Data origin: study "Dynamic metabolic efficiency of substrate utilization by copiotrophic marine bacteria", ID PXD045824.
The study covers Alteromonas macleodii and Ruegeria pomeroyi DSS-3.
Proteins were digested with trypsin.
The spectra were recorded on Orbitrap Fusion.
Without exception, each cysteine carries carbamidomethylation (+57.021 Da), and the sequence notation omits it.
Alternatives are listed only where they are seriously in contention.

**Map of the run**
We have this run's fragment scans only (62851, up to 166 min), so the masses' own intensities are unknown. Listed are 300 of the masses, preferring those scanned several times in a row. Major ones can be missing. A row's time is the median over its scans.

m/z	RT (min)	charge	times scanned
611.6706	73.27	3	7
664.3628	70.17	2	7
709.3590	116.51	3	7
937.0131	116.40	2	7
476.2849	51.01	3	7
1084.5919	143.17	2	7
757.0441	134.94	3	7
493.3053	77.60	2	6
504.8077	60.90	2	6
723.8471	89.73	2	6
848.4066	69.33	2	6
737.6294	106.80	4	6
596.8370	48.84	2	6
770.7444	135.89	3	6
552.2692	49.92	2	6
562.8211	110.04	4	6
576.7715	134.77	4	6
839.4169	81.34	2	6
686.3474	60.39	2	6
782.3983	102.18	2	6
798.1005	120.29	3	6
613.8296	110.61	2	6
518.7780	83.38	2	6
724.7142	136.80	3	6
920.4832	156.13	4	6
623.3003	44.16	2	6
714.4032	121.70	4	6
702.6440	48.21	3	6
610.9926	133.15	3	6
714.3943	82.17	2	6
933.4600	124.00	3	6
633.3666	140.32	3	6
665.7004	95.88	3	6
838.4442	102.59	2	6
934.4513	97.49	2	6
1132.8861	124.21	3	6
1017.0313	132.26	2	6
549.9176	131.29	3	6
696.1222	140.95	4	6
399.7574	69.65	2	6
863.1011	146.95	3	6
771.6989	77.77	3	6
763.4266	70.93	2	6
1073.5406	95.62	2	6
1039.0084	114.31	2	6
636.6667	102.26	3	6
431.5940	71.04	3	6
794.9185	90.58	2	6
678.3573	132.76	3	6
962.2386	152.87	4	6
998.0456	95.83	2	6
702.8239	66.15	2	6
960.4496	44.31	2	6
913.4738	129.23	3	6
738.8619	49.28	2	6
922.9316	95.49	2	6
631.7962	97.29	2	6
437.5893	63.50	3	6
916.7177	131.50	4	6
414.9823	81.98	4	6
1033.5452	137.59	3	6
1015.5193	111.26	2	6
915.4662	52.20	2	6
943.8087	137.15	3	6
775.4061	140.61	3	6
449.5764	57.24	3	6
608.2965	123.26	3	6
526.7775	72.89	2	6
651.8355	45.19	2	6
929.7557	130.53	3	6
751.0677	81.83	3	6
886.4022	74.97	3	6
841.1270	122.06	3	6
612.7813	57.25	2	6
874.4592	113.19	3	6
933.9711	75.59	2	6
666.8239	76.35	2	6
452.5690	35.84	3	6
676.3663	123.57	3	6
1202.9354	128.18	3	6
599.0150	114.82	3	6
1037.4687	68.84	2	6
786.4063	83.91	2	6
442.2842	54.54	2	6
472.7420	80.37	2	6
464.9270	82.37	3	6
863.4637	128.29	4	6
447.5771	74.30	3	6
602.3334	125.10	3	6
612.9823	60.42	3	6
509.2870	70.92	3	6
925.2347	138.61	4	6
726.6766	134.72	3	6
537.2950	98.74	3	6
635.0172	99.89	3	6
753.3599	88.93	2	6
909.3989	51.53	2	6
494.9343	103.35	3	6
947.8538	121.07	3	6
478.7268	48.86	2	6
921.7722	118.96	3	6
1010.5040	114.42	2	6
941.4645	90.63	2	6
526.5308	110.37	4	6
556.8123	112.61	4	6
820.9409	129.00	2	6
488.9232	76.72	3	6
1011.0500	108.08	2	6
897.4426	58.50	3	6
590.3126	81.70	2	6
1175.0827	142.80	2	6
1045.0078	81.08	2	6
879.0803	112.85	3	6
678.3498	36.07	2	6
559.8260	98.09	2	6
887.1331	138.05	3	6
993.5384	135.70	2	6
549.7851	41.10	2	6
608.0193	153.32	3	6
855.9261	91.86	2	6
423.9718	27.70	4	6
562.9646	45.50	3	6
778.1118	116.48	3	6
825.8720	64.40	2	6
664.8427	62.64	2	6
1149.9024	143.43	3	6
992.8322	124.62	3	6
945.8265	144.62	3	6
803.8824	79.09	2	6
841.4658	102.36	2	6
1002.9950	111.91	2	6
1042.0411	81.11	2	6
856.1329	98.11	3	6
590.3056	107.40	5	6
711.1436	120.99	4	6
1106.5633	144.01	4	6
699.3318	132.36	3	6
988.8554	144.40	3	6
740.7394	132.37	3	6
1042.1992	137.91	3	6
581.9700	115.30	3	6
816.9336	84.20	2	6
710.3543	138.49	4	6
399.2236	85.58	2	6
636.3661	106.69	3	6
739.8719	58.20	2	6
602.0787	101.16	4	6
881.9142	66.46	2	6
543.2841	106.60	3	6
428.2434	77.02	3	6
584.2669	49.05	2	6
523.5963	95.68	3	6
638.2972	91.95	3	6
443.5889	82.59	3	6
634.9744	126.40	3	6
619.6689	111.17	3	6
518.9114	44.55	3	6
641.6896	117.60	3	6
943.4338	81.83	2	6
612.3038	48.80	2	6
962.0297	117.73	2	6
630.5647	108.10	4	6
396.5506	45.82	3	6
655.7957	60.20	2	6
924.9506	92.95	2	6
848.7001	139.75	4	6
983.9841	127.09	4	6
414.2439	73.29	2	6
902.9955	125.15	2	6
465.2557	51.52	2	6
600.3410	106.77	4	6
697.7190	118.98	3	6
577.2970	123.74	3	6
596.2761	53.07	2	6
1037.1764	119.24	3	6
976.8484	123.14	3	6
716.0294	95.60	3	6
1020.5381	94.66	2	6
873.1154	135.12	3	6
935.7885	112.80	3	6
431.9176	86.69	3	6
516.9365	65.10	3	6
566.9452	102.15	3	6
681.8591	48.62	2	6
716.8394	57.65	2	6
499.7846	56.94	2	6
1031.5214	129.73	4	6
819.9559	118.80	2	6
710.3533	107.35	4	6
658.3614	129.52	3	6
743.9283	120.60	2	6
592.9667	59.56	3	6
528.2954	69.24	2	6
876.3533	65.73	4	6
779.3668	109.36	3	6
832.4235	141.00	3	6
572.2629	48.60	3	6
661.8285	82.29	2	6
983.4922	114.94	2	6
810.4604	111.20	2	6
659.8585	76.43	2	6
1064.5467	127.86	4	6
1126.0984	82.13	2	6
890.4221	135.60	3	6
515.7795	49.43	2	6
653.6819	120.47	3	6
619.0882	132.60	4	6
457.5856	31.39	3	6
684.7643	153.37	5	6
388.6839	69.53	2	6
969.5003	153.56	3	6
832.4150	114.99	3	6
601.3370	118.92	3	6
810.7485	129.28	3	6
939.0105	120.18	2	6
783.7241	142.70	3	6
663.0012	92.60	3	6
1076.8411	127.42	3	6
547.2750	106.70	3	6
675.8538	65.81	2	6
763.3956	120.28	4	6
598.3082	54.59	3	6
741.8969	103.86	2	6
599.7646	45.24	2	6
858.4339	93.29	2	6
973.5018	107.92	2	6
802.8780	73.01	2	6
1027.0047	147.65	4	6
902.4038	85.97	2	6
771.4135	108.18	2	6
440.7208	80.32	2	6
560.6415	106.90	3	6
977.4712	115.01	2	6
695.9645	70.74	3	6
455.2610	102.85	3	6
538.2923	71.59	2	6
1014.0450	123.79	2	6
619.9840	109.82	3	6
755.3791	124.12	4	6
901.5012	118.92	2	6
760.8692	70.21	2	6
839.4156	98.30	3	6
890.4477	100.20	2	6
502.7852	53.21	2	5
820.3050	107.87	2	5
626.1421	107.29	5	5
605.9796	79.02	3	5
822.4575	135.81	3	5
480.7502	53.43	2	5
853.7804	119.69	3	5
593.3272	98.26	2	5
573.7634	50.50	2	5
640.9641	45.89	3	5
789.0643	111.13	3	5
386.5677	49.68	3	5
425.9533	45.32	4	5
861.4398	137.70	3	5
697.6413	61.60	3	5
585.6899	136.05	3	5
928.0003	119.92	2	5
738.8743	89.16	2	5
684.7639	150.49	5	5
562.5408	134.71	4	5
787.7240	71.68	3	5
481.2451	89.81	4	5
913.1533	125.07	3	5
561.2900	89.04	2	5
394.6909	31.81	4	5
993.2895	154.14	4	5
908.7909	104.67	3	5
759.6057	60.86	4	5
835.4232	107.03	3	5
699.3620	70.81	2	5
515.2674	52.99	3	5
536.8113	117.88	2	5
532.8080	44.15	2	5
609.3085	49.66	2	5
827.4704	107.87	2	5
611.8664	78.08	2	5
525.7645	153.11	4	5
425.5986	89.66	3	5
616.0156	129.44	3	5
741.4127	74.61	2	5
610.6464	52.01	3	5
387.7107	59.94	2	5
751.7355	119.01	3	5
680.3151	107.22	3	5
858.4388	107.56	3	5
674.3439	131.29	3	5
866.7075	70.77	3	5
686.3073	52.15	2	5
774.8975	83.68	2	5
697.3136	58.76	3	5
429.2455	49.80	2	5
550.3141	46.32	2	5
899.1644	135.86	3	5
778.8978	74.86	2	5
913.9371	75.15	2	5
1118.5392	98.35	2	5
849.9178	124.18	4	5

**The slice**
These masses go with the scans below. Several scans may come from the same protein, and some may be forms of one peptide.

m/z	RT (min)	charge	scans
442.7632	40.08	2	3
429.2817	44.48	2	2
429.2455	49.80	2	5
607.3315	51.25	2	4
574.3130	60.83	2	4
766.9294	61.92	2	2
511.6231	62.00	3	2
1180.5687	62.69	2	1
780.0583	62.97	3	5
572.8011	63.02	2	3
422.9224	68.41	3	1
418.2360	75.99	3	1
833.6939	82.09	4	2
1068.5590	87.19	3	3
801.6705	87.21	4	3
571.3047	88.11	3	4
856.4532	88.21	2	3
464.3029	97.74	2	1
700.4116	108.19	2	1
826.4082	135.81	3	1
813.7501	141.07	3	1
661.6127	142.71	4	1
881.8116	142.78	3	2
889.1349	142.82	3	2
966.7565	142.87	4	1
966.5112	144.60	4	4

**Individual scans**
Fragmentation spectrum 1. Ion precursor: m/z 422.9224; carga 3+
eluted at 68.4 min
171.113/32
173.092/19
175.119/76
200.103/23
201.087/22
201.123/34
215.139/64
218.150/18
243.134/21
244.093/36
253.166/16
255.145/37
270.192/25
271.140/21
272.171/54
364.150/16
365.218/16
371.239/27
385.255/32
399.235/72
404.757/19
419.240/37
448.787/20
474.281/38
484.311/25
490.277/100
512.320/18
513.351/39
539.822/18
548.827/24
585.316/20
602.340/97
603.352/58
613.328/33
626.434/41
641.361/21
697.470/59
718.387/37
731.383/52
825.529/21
Best match: AVEAAQALKLPR
Estimated probability: 99%
Annotation: b2 171.11; y1 175.12; y2-NH3 255.15; AAQ internal 271.14; y2 272.17; y3 385.26; y7-NH3 2+ 404.76; y8 2+ 448.79; y4 513.35; y10-H2O 2+ 539.82; y10 2+ 548.83; y5 626.43; y6 697.47; y7 825.53
Further peaks fit a co-eluting peptide: GADLAFPR [z=2] - b3 244.09; y3 419.24; y4 490.28; y6 718.39

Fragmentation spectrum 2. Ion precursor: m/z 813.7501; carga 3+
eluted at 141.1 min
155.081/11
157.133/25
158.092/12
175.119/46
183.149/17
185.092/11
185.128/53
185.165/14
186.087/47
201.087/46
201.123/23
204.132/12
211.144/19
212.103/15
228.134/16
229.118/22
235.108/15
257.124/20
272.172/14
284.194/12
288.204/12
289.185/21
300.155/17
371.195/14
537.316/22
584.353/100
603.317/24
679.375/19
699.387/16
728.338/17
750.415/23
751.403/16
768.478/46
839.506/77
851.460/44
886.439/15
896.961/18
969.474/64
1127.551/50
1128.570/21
Best match: EALGQTLDLADYAVQTAGSFVAAK
Estimated probability: 90%
Annotation: b2 201.09; y2-NH3 201.12; y3 289.19; DLA internal 300.16; b4 371.20; y7 679.38; y8 750.42; y9 851.46; b11 1127.55

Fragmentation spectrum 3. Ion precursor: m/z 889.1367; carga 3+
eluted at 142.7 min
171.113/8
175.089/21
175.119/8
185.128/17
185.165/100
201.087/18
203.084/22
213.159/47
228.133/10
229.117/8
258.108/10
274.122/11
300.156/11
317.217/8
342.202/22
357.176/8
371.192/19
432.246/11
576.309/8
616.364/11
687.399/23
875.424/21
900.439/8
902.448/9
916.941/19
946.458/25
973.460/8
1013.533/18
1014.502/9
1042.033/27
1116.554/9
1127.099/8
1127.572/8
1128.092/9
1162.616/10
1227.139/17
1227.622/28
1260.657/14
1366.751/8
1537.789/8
Best match: LVEAGIGSFAALAALSDEQIAAIDAVK + a sodium ion in place of a proton (+21.982 Da) (site open)
Estimated probability: 40%
Annotation: GI internal 171.11; AL internal 185.13; a2 185.17; EA internal 201.09; b2 213.16; GIG internal 228.13; VE internal 229.12; EQ internal 258.11; VEA internal 300.16; y3 317.22; b3 342.20; VEAG internal 357.18; EQI internal 371.19; y4 432.25; y6 616.36; y7 687.40; y20 2+ 1013.53; y21 2+ 1042.03; y23 2+ 1127.10; y24 2+ 1162.62; y25 2+ 1227.14; b15-H2O 1366.75

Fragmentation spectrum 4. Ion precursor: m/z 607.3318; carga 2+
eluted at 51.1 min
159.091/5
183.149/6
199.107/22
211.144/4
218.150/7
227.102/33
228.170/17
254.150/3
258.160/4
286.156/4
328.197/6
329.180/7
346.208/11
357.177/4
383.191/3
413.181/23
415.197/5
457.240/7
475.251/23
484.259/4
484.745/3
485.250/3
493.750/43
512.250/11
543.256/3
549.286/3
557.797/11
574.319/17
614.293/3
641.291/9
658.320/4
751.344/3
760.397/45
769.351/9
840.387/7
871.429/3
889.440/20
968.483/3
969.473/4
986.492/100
Best match: VKPEWVEQAK
Estimated probability: 99%
Annotation: Imm-W 159.09; PE-CO internal 199.11; b2-NH3 211.14; y2 218.15; PE internal 227.10; b2 228.17; WV-CO internal 258.16; WV internal 286.16; y3-H2O 328.20; y3-NH3 329.18; y3 346.21; VEQ internal 357.18; PEW internal 413.18; EWV internal 415.20; y4-H2O 457.24; y4 475.25; y8-H2O 2+ 484.75; y8-H2O 2+ M+1 485.25; y8 2+ 493.75; PEWV internal 512.25; WVEQ internal 543.26; y9-NH3 2+ 549.29; y9 2+ 557.80; y5 574.32; PEWVE internal 641.29; y6 760.40; PEWVEQ internal 769.35; y7-H2O 871.43; y7 889.44; y8-H2O 968.48; y8-NH3 969.47; y8 986.49

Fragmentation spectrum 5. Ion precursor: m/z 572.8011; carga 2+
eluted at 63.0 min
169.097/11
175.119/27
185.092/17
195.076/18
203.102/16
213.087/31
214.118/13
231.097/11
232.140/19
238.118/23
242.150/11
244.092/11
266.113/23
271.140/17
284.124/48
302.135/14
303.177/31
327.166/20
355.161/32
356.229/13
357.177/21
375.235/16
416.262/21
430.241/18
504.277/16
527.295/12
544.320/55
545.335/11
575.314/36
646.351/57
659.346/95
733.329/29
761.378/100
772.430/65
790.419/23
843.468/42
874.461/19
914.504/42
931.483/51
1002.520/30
Best match: AAAGLDAAELSR
Estimated probability: 99%
Annotation: y1 175.12; b3 214.12; AGL internal 242.15; b4 271.14; AGLD internal 357.18; y3 375.24; y4 504.28; y5 575.31; y6 646.35; y7 761.38; y8 874.46; y9 931.48; y10 1002.52
Further peaks fit a co-eluting peptide: ETAALDQIAGR [z=2] - b2 231.10; y2 232.14; b3 302.14; y3 303.18; y4 416.26; y5 544.32; y6 659.35; y7 772.43; y8 843.47; y9 914.50

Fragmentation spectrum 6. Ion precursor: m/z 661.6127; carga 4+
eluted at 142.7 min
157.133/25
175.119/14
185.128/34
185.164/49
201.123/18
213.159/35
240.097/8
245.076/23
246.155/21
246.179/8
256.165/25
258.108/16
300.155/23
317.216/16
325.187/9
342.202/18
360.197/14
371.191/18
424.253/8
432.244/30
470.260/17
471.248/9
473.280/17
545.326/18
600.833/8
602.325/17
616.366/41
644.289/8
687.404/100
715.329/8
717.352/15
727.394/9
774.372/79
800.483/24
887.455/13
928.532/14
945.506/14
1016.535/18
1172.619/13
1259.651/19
Best match: LVEAGIGSFAALAALSDEQIAAIDAVK
Estimated probability: 99%
Annotation: AL-CO internal 157.13; AL internal 185.13; a2 185.16; LS internal 201.12; b2 213.16; EQ-H2O internal 240.10; DE internal 245.08; y2 246.18; AAL internal 256.17; EQ internal 258.11; VEA internal 300.16; y3 317.22; b3 342.20; EQI internal 371.19; y4 432.24; b5 470.26; y5 545.33; y6 616.37; y7 687.40; b8 727.39; y8 800.48; y9 928.53; b10 945.51; b11 1016.54; y11 1172.62; y12 1259.65
Further peaks fit a co-eluting peptide: GGTLLIDEIADIGDELQGR [z=3] - y1 175.12; y3 360.20; y4 473.28; y5 602.33; y6 717.35; y7 774.37; y8 887.46

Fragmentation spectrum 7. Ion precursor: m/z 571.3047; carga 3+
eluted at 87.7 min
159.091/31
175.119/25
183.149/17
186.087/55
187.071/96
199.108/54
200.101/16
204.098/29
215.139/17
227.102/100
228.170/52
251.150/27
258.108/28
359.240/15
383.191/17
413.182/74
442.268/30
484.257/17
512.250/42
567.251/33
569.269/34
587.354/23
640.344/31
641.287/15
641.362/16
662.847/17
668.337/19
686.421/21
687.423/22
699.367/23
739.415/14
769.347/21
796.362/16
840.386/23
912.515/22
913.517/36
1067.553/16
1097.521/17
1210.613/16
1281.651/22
Best match: VKPEWVEQAKELAQG
Estimated probability: 90%
Annotation: Imm-W 159.09; y2-H2O 186.09; y2-NH3 187.07; y2 204.10; b2 228.17; y3-NH3 258.11; PEW internal 413.18; AKEL internal 442.27; PEWV internal 512.25; b5 640.34; b11 2+ 662.85; y7-NH3 699.37; b6 739.42; PEWVEQ internal 769.35; b9 1067.55

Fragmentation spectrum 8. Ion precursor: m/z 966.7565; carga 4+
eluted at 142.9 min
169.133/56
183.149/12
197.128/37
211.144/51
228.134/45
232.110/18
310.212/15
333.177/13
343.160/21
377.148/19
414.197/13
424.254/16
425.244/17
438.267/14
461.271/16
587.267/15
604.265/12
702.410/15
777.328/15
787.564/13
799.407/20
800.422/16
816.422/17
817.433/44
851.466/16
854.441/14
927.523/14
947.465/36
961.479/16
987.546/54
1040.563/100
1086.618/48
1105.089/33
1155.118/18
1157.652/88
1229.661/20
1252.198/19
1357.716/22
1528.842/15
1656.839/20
Best match: VQFNDVLMLGGDAPVVGAPLVDGAAVQAEVIDQIKGEK selected as M+1
Estimated probability: 65%
Annotation: b2 228.13; PLV internal 310.21; y3 333.18; LGGD internal 343.16; PVVGA internal 424.25; y4 461.27; b5 604.27; y6 702.41; b7-NH3 799.41; y7-NH3 800.42; b7 816.42; y7 817.43; b8 947.47; y20 2+ 1040.56; y11 1229.66; y25 2+ 1252.20; y12 1357.72

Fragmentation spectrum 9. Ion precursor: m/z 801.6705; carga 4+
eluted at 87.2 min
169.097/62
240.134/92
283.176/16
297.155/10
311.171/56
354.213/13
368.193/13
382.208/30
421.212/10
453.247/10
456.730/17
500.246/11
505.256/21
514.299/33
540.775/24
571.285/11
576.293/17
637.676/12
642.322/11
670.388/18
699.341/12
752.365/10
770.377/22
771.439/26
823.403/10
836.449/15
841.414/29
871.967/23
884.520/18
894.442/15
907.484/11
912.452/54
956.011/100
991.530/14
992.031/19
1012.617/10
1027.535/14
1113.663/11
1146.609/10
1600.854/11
Best match: AATGQAAAGAAAPAAAAPAAAGSDDLTKITGVGPAAAK
Estimated probability: 99%
Annotation: AP internal 169.10; AAP internal 240.13; GPAA internal 297.16; AAAP internal 311.17; PAAAG internal 368.19; PAAAA internal 382.21; b6 500.25; y6 514.30; b7 571.29; y21 3+ 637.68; b8 642.32; y8 670.39; b9 699.34; b10-H2O 752.37; b10 770.38; y9 771.44; b11-H2O 823.40; y18 2+ 836.45; b11 841.41; y19 2+ 871.97; y10 884.52; b12-H2O 894.44; y20 2+ 907.48; b12 912.45; y21 2+ 956.01; y22 2+ 991.53; y22 2+ M+1 992.03; y11 1012.62; y12 1113.66; y26 2+ 1146.61; y17 1600.85

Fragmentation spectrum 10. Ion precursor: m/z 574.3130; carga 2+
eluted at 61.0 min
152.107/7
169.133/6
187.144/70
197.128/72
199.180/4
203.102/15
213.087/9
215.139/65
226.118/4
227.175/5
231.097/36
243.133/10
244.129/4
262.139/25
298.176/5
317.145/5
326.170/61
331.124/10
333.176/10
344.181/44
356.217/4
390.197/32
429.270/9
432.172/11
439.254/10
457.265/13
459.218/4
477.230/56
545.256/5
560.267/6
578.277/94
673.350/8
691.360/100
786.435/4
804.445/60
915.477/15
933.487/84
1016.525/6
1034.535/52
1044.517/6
Best match: ITEILTSGADK
Estimated probability: 99%
Annotation: a2 187.14; b2-H2O 197.13; IL-CO internal 199.18; TE-CO internal 203.10; TE-H2O internal 213.09; b2 215.14; IL internal 227.18; TE internal 231.10; EI internal 243.13; y2-H2O 244.13; y2 262.14; TSGA internal 317.15; b3-H2O 326.17; SGAD internal 331.12; y3 333.18; b3 344.18; EIL internal 356.22; y4 390.20; a4 429.27; b4-H2O 439.25; b4 457.27; y5-H2O 459.22; y5 477.23; y6-H2O 560.27; y6 578.28; y7-H2O 673.35; y7 691.36; y8-H2O 786.44; y8 804.45; y9-H2O 915.48; y9 933.49; y10-H2O 1016.53; y10 1034.54

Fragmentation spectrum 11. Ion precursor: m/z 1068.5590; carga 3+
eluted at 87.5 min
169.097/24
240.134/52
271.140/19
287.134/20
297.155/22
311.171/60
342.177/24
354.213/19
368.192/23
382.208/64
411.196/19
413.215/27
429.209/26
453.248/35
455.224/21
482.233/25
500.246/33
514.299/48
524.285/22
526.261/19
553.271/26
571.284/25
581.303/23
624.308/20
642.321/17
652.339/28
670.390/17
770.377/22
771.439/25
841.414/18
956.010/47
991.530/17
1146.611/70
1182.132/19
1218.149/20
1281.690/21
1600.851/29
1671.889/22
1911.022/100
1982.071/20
The same neutral mass as scan 9, in a different charge state and at about the same time. Recurring here: that scan's b11, y6, y8, y9, y17, y21 2+, y22 2+ and y26 2+.
Best match: AATGQAAAGAAAPAAAAPAAAGSDDLTKITGVGPAAAK
Estimated probability: 90%
Annotation: AP internal 169.10; AAP internal 240.13; QAA internal 271.14; TGQ internal 287.13; GPAA internal 297.16; AAAP internal 311.17; QAAA internal 342.18; PAAAG internal 368.19; PAAAA internal 382.21; b5-H2O 411.20; b5 429.21; PAAAGS internal 455.22; b6-H2O 482.23; b6 500.25; y6 514.30; b7-H2O 553.27; b7 571.28; b8-H2O 624.31; b8 642.32; y8 670.39; b10 770.38; y9 771.44; b11 841.41; y21 2+ 956.01; y22 2+ 991.53; y26 2+ 1146.61; y27 2+ 1182.13; y30 2+ 1281.69; y17 1600.85; y18 1671.89; y21 1911.02; y22 1982.07

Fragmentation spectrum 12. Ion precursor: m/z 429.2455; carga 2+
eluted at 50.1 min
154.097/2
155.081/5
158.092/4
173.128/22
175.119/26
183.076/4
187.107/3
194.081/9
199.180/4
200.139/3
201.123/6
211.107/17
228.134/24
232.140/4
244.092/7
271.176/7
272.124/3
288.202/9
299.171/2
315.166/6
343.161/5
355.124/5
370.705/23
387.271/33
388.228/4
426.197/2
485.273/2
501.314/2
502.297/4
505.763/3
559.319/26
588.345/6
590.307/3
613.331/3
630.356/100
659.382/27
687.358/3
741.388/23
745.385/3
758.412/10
Best match: VQAGDVLR
Estimated probability: 99%
Annotation: y1-NH3 158.09; y1 175.12; a2 200.14; b2-NH3 211.11; b2 228.13; AGD internal 244.09; a3 271.18; GDV internal 272.12; y2 288.20; b3 299.17; AGDV internal 343.16; y7-H2O 2+ 370.71; y3 387.27; y4-NH3 485.27; y4 502.30; y5 559.32; y6-NH3 613.33; y6 630.36; y7-NH3 741.39; y7 758.41

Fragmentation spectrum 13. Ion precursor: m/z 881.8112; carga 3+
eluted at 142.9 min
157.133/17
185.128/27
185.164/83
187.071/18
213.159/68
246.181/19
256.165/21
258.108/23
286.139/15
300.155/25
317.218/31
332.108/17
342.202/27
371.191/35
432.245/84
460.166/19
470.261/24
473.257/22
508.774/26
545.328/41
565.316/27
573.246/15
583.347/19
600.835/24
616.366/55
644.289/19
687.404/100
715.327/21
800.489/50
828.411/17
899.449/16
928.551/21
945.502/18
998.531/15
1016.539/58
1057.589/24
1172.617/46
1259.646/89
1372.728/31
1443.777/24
Same neutral mass as scan 6, at another charge and at about the same time. Shared peaks include that scan's y4, y5, y6, y7, y8, y9, y11 and y12.
Best match: LVEAGIGSFAALAALSDEQIAAIDAVK
Estimated probability: 99%
Annotation: AL-CO internal 157.13; AL internal 185.13; a2 185.16; DA internal 187.07; b2 213.16; y2 246.18; AAL internal 256.17; EQ internal 258.11; DAV internal 286.14; VEA internal 300.16; y3 317.22; SDE internal 332.11; b3 342.20; EQI internal 371.19; y4 432.25; SDEQ internal 460.17; b5 470.26; y5 545.33; b6 583.35; y6 616.37; y7 687.40; y8 800.49; y9 928.55; b10 945.50; b11-H2O 998.53; b11 1016.54; y10 1057.59; y11 1172.62; y12 1259.65; y13 1372.73; y14 1443.78

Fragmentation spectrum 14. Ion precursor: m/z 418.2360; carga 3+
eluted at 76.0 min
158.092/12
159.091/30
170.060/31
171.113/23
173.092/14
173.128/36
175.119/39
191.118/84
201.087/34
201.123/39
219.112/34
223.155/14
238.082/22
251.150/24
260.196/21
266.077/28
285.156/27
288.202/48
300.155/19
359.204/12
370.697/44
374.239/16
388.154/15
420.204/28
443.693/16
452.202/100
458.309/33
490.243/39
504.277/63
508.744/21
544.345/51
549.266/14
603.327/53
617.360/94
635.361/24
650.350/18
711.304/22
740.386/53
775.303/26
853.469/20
Best match: VAEVIHLMSPR selected as M+1
Estimated probability: 99%
Annotation: y1-NH3 158.09; b2 171.11; y1 175.12; b3 300.16; y3 359.20; y6 2+ 370.70; y4 490.24; y5 603.33; y6 740.39; y7 853.47

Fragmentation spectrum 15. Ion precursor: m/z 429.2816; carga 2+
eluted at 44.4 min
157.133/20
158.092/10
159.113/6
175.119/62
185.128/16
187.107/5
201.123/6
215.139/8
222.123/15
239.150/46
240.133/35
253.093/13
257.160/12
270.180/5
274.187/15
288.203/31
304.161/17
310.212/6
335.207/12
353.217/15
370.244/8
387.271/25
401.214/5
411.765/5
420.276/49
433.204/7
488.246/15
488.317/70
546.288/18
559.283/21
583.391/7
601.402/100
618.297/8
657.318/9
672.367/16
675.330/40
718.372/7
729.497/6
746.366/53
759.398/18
Best match: QKLTLVR
Estimated probability: 99%
Annotation: y1-NH3 158.09; y1 175.12; LT internal 215.14; b2-H2O 239.15; b2-NH3 240.13; b2 257.16; y2 274.19; b3-NH3 353.22; b3 370.24; y3 387.27; p-H2O 2+ 420.28; y4 488.32; y5-H2O 583.39; y5 601.40; y6 729.50
Further peaks fit a co-eluting peptide: VSLASPER [z=2] - b2 187.11; y2 304.16; y3 401.21; y4 488.25; y5 559.28; y6 672.37; y7 759.40

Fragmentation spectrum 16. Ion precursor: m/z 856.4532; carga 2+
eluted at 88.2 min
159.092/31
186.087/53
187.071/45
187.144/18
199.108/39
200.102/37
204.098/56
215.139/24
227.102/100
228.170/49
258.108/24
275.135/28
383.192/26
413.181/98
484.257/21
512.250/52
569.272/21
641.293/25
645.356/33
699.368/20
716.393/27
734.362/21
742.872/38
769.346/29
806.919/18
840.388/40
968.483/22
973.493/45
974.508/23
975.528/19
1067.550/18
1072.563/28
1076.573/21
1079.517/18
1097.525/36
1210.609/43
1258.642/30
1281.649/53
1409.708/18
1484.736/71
Same neutral mass as scan 7, in a different charge state. Recurring here: that scan's b2, b9 and y2.
Best match: VKPEWVEQAKELAQG
Estimated probability: 99%
Annotation: Imm-W 159.09; y2-H2O 186.09; y2-NH3 187.07; PE-CO internal 199.11; QA internal 200.10; y2 204.10; PE internal 227.10; b2 228.17; y3-NH3 258.11; y3 275.14; PEW internal 413.18; PEWV internal 512.25; PEWVE internal 641.29; y6 645.36; y7-NH3 699.37; y7 716.39; y13-NH3 2+ 734.36; y13 2+ 742.87; PEWVEQ internal 769.35; y14 2+ 806.92; y9 973.49; b9 1067.55; y10 1072.56; y11 1258.64; y13 1484.74

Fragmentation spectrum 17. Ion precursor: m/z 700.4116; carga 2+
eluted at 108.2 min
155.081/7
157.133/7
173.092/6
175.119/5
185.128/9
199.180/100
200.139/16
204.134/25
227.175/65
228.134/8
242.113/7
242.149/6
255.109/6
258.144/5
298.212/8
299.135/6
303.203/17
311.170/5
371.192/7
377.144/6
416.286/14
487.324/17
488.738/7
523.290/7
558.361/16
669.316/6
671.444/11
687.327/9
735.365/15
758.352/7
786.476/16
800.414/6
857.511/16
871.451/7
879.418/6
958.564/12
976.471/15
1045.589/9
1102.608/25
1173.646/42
Best match: LLAGSTADLAALVGK
Estimated probability: 99%
Annotation: TA-H2O internal 155.08; LA-CO internal 157.13; TA internal 173.09; LA internal 185.13; a2 199.18; y2 204.13; b2 227.18; LAG internal 242.15; b3 298.21; y3 303.20; ADLA internal 371.19; y4 416.29; y5 487.32; y6 558.36; y7 671.44; y8 786.48; y9 857.51; y10 958.56; y11 1045.59; y12 1102.61; y13 1173.65
Further peaks fit a co-eluting peptide: NINASVFFGGDPGSPDTFQK [z=3] - b2 228.13; y4 523.29; y6 735.37; y8 879.42; y9 976.47

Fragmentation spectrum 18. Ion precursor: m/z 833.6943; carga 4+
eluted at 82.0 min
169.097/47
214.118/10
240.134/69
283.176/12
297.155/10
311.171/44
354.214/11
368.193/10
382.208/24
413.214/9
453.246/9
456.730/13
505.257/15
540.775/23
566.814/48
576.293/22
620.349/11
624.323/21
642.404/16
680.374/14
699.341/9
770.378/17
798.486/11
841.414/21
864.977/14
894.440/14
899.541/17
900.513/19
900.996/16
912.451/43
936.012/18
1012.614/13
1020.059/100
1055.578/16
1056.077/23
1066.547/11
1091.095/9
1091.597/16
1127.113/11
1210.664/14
Compared with scan 11, the neutral mass is about 128.09 Da heavier. The peaks in common include scan 11's b10 and b11. Moved by the same mass, divided by the ion's charge: that scan's y8 to 798.49 (y9 here), y21 2+ to 1020.06 (y22 2+ here), y22 2+ to 1055.58 (y23 2+ here), y26 2+ to 1210.66 (y27 2+ here).
Best match: AATGQAAAGAAAPAAAAPAAAGSDDLTKITGVGPAAAKK
Estimated probability: 90%
Annotation: AP internal 169.10; AAA internal 214.12; AAP internal 240.13; GPAA internal 297.16; AAAP internal 311.17; PAAAG internal 368.19; PAAAA internal 382.21; y22 3+ 680.37; b9 699.34; b10 770.38; y9 798.49; b11 841.41; y18 2+ 864.98; b12-H2O 894.44; b12 912.45; y20 2+ 936.01; y11 1012.61; y22 2+ 1020.06; y23 2+ 1055.58; y23 2+ M+1 1056.08; y24 2+ 1091.10; y24 2+ M+1 1091.60; y27 2+ 1210.66

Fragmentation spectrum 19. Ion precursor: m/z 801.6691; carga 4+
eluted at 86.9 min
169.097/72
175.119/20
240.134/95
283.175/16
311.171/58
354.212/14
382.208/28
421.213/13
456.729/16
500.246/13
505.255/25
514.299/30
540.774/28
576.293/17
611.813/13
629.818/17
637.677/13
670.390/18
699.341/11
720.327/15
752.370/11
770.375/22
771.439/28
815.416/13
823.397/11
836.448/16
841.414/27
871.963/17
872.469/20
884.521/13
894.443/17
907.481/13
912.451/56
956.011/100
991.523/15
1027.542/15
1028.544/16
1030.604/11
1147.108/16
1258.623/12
Same precursor as scan 9 and at about the same time. Shared peaks include scan 9's y9, y10, y18 2+, y19 2+, y20 2+, y21 2+, y21 3+ and y22 2+.
Best match: AATGQAAAGAAAPAAAAPAAAGSDDLTKITGVGPAAAK
Estimated probability: 90%
Annotation: AP internal 169.10; AAP internal 240.13; AAAP internal 311.17; PAAAA internal 382.21; b6 500.25; y6 514.30; y21 3+ 637.68; y8 670.39; b9 699.34; b10-H2O 752.37; b10 770.38; y9 771.44; b11-H2O 823.40; y18 2+ 836.45; b11 841.41; y19 2+ 871.96; y19 2+ M+1 872.47; y10 884.52; b12-H2O 894.44; y20 2+ 907.48; b12 912.45; y21 2+ 956.01; y22 2+ 991.52; b30-H2O 2+ 1258.62

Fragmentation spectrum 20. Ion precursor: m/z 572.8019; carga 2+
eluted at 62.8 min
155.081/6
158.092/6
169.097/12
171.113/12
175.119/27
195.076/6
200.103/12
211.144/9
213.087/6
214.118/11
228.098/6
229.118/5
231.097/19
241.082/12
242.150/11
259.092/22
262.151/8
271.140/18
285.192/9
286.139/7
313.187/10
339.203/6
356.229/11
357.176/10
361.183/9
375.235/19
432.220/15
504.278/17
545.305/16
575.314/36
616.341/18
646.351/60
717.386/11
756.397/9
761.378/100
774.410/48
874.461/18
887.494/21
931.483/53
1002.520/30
Same precursor as scan 5 and at about the same time. Shared peaks include scan 5's y3, y4, y5, y6, y7, y8, y9 and y10.
Best match: AAAGLDAAELSR
Estimated probability: 99%
Annotation: y1-NH3 158.09; GL internal 171.11; y1 175.12; AAG internal 200.10; b3 214.12; LD internal 229.12; AGL internal 242.15; y2 262.15; b4 271.14; GLD internal 286.14; AAGL internal 313.19; AGLD internal 357.18; y3 375.24; y4 504.28; y5 575.31; y6 646.35; y7 761.38; y8 874.46; y9 931.48; y10 1002.52
Further peaks fit a co-eluting peptide: EEIGTALAGER [z=2] - b2 259.09; y3 361.18; y4 432.22; y5 545.31; y6 616.34; y7 717.39; y8 774.41; y9 887.49

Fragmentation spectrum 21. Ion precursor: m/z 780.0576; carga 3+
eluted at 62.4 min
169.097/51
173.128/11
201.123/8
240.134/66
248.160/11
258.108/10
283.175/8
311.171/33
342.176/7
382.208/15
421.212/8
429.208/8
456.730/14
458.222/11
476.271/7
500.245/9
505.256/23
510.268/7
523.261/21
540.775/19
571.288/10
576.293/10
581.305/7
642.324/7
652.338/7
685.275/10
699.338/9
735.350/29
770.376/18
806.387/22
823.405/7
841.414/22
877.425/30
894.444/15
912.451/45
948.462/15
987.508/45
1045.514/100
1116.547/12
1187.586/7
Relative to scan 19, this peptide measures about 865.50 Da lighter. Recurring here: that scan's b6, b9, b10, b11 and b12. Moved by the same mass, divided by the ion's charge: scan 19's y21 2+ to 523.26 (y11 2+ here).
Best match: AATGQAAAGAAAPAAAAPAAAGSDDLTK
Estimated probability: 99%
Annotation: AP internal 169.10; AAP internal 240.13; y2 248.16; AAAP internal 311.17; QAAA internal 342.18; PAAAA internal 382.21; b5 429.21; y4 476.27; b6 500.25; y11 2+ 523.26; b7 571.29; b8 642.32; b9 699.34; y7 735.35; b10 770.38; y8 806.39; b11-H2O 823.41; b11 841.41; y9 877.43; b12-H2O 894.44; b12 912.45; y10 948.46; y11 1045.51; y12 1116.55; y13 1187.59

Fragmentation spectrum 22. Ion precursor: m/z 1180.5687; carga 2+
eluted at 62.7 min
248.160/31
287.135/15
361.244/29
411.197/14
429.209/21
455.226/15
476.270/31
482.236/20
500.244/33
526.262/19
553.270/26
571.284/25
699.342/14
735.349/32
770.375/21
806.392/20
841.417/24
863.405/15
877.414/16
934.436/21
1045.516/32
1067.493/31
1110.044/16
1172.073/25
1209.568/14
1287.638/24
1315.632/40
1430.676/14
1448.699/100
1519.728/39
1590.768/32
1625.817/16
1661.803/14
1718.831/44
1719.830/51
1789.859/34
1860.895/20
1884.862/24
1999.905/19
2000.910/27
Best match: no reliable match

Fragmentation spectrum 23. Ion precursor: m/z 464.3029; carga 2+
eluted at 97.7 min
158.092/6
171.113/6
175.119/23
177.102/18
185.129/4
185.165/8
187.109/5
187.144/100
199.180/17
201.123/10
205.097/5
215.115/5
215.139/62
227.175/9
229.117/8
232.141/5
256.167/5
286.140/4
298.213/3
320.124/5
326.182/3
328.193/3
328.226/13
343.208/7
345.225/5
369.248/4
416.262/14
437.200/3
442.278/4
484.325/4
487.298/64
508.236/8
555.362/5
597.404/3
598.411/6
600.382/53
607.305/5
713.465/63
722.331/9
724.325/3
Best match: TLLIAALGR
Estimated probability: 99%
Annotation: y1-NH3 158.09; LG internal 171.11; y1 175.12; IA internal 185.13; a2 187.14; LL-CO internal 199.18; y2-NH3 215.12; b2 215.14; LL internal 227.18; y2 232.14; IAA internal 256.17; LIA internal 298.21; b3 328.23; y3 345.23; LIAA internal 369.25; y4 416.26; y5 487.30; y6 600.38; y7 713.47

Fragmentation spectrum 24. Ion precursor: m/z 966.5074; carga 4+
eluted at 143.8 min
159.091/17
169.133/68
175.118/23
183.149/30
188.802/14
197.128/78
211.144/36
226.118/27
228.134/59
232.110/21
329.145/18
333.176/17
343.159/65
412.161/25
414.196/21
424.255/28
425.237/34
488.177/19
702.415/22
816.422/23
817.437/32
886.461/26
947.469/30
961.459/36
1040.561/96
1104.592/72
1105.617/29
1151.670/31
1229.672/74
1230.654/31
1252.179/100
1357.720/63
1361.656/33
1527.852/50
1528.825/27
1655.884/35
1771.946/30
Best match: VQFNDVLMLGGDAPVVGAPLVDGAAVQAEVIDQIKGEK
Estimated probability: 90%
Annotation: PV-CO internal 169.13; PL-CO internal 183.15; PV internal 197.13; PL internal 211.14; GAP internal 226.12; b2 228.13; NDV internal 329.15; y3 333.18; LGGD internal 343.16; PVVGA internal 424.26; PLVD internal 425.24; y6 702.42; b7 816.42; y7 817.44; b8 947.47; y20 2+ 1040.56; y22 2+ 1104.59; y11 1229.67; y25 2+ 1252.18; y12 1357.72; y14 1527.85; y16 1655.88

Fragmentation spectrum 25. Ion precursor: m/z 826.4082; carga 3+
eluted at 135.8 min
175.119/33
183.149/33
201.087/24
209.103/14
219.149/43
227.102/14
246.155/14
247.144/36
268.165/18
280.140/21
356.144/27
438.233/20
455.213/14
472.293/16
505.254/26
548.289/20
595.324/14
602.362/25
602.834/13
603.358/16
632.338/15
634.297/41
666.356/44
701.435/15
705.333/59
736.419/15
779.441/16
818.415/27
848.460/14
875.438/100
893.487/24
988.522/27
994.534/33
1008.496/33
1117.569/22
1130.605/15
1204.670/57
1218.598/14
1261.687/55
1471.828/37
Best match: FVLGMPEEVSEAAELGLAEQMAR
Estimated probability: 99%
Annotation: y1 175.12; EA internal 201.09; a2 219.15; PE internal 227.10; y2 246.16; b2 247.14; PEE internal 356.14; PEEV internal 455.21; y4 505.25; b5 548.29; y5 634.30; y6 705.33; y7 818.42; y8 875.44; y9 988.52; y10 1117.57
Further peaks fit a co-eluting peptide: AHAPGTVTLCPLGPLTNIATAFTR [z=3] - b2 209.10; b3 280.14; y6 666.36; y7 779.44; b9 848.46; y8 893.49; y9 994.53; b10 1008.50; y11 1204.67; y12 1261.69; y14 1471.83

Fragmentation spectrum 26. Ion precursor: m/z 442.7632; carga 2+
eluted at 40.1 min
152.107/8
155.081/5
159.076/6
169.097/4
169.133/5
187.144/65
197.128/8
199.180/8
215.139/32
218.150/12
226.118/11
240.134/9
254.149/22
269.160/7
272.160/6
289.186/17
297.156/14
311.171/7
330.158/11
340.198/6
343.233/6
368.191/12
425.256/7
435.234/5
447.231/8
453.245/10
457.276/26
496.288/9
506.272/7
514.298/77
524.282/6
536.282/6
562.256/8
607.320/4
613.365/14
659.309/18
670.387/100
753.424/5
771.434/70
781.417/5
Relative to scan 19, the neutral mass is about 2319.14 Da lighter. Shared peaks include that scan's y6, y8 and y9.
Best match: ITGVGPAAAK
Estimated probability: 99%
Annotation: GP internal 155.08; TG internal 159.08; PA internal 169.10; a2 187.14; b2-H2O 197.13; b2 215.14; y2 218.15; GPA internal 226.12; PAA internal 240.13; b3-H2O 254.15; b3 272.16; y3 289.19; GPAA internal 297.16; GVGP internal 311.17; y5 457.28; y6 514.30; y7 613.37; y8 670.39; y9-H2O 753.42; y9 771.43

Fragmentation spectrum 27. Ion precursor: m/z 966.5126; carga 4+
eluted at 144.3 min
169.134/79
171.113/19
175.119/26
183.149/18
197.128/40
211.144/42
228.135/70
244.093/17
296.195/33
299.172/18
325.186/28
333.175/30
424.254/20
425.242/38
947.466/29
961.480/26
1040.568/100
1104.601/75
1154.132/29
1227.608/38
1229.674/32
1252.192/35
The same precursor as scan 24. Recurring here: scan 24's b2, b8, y3, y11, y20 2+, y22 2+ and y25 2+.
Best match: VQFNDVLMLGGDAPVVGAPLVDGAAVQAEVIDQIKGEK
Estimated probability: 60%
Annotation: PV-CO internal 169.13; LG internal 171.11; PL-CO internal 183.15; PV internal 197.13; PL internal 211.14; b2 228.14; DQ internal 244.09; PVV internal 296.20; AVQ internal 299.17; VGAP internal 325.19; y3 333.18; PVVGA internal 424.25; PLVD internal 425.24; b8 947.47; y20 2+ 1040.57; y22 2+ 1104.60; y23 2+ 1154.13; y11 1229.67; y25 2+ 1252.19

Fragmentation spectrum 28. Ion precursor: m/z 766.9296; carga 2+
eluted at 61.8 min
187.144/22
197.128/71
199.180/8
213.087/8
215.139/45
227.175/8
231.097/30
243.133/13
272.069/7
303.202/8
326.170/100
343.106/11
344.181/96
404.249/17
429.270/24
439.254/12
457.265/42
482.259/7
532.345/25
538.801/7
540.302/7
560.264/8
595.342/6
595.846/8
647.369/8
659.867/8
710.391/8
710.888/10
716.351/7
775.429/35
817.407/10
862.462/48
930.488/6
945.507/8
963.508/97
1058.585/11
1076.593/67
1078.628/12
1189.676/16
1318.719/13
Compared with scan 10, the neutral mass is about 385.23 Da heavier. Recurring here: that scan's b2, b3 and b4. Shifted by that mass: scan 10's y2 to 647.37 (y6 here), y4 to 775.43 (y8 here), y5 to 862.46 (y9 here), y6 to 963.51 (y10 here), y7 to 1076.59 (y11 here).
Best match: ITEILTSGADKTGVK
Estimated probability: 99%
Annotation: a2 187.14; b2-H2O 197.13; IL-CO internal 199.18; TE-H2O internal 213.09; b2 215.14; IL internal 227.18; TE internal 231.10; EI internal 243.13; y3 303.20; b3-H2O 326.17; b3 344.18; y4 404.25; a4 429.27; b4-H2O 439.25; b4 457.27; y10 2+ 482.26; y5 532.35; y11 2+ 538.80; y12 2+ 595.34; y12 2+ M+1 595.85; y6 647.37; y13 2+ 659.87; y14 2+ 710.39; y14 2+ M+1 710.89; y8 775.43; y9 862.46; y10-H2O 945.51; y10 963.51; y11-H2O 1058.59; y11 1076.59; y12 1189.68; y13 1318.72

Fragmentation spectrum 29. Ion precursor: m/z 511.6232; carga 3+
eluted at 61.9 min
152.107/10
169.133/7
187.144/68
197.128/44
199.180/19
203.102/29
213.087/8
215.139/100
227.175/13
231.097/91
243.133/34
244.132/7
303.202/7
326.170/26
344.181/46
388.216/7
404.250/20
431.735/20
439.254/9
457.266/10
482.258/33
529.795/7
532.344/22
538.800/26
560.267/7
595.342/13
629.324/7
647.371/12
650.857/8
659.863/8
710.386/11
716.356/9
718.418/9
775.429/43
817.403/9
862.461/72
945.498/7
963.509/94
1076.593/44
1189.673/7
The same neutral mass as scan 28, in a different charge state and at about the same time. The peaks in common include scan 28's y10, y10 2+, y11, y11 2+, y12, y12 2+, y13 2+ and y14 2+.
Best match: ITEILTSGADKTGVK
Estimated probability: 99%
Annotation: y3 2+ 152.11; a2 187.14; b2-H2O 197.13; IL-CO internal 199.18; TE-CO internal 203.10; TE-H2O internal 213.09; b2 215.14; IL internal 227.18; TE internal 231.10; EI internal 243.13; y3 303.20; b3-H2O 326.17; b3 344.18; y8 2+ 388.22; y4 404.25; y9 2+ 431.74; b4-H2O 439.25; b4 457.27; y10 2+ 482.26; y11-H2O 2+ 529.80; y5 532.34; y11 2+ 538.80; y12 2+ 595.34; y6 647.37; y13-H2O 2+ 650.86; y13 2+ 659.86; y14 2+ 710.39; y8 775.43; y9 862.46; y10-H2O 945.50; y10 963.51; y11 1076.59; y12 1189.67

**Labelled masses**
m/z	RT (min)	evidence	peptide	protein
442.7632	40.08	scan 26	ITGVGPAAAK	rplU
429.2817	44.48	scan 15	QKLTLVR	rplU
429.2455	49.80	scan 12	VQAGDVLR	rplU
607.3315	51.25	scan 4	VKPEWVEQAK	rplU
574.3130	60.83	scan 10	ITEILTSGADK	rplU
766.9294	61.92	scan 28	ITEILTSGADKTGVK	rplU
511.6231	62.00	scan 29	ITEILTSGADKTGVK	rplU
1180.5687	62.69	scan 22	unknown	-
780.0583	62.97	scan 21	AATGQAAAGAAAPAAAAPAAAGSDDLTK	rplU
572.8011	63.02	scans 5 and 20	AAAGLDAAELSR	C4-dicarboxylate transport transcriptional regulatory protein (Q5LQ67)
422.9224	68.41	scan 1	AVEAAQALKLPR	C4-dicarboxylate transport transcriptional regulatory protein (Q5LQ67)
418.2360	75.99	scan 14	VAEVIHLMSPR selected as M+1	C4-dicarboxylate transport transcriptional regulatory protein (Q5LQ67)
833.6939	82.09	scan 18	AATGQAAAGAAAPAAAAPAAAGSDDLTKITGVGPAAAKK	rplU
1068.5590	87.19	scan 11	AATGQAAAGAAAPAAAAPAAAGSDDLTKITGVGPAAAK	rplU
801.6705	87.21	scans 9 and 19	AATGQAAAGAAAPAAAAPAAAGSDDLTKITGVGPAAAK	rplU
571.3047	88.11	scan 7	VKPEWVEQAKELAQG	rplU
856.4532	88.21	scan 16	VKPEWVEQAKELAQG	rplU
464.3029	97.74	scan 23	TLLIAALGR	C4-dicarboxylate transport transcriptional regulatory protein (Q5LQ67)
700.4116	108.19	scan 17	LLAGSTADLAALVGK	C4-dicarboxylate transport transcriptional regulatory protein (Q5LQ67)
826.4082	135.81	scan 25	FVLGMPEEVSEAAELGLAEQMAR	C4-dicarboxylate transport transcriptional regulatory protein (Q5LQ67)
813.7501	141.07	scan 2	EALGQTLDLADYAVQTAGSFVAAK	C4-dicarboxylate transport transcriptional regulatory protein (Q5LQ67)
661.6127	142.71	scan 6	LVEAGIGSFAALAALSDEQIAAIDAVK	rplU
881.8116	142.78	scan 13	LVEAGIGSFAALAALSDEQIAAIDAVK	rplU
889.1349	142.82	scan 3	LVEAGIGSFAALAALSDEQIAAIDAVK + a sodium ion in place of a proton (+21.982 Da) (site open) (only a guess)	rplU, if the peptide is right
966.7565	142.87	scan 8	VQFNDVLMLGGDAPVVGAPLVDGAAVQAEVIDQIKGEK selected as M+1 (uncertain)	rplU, if the peptide is right
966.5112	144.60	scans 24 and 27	VQFNDVLMLGGDAPVVGAPLVDGAAVQAEVIDQIKGEK	rplU

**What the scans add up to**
- Scans 1, 2, 5, 14, 17, 20, 23 and 25: 7 peptides of C4-dicarboxylate transport transcriptional regulatory protein (SPO2629, Q5LQ67). These scans cover residues 16-39, 181-191, 200-211, 249-263, 340-362, 366-374 and 379-390 of its 409 residues.
- Scans 4, 6, 7, 9, 10, 11, 12, 13, 15, 16, 18, 19, 21, 24, 26, 28 and 29: 12 peptides of Large ribosomal subunit protein bL21 (rplU, Q5LRY0). These scans cover residues 14-21, 33-70 and 91-193 of its 193 residues. Scans 3, 8 and 27 may belong here too.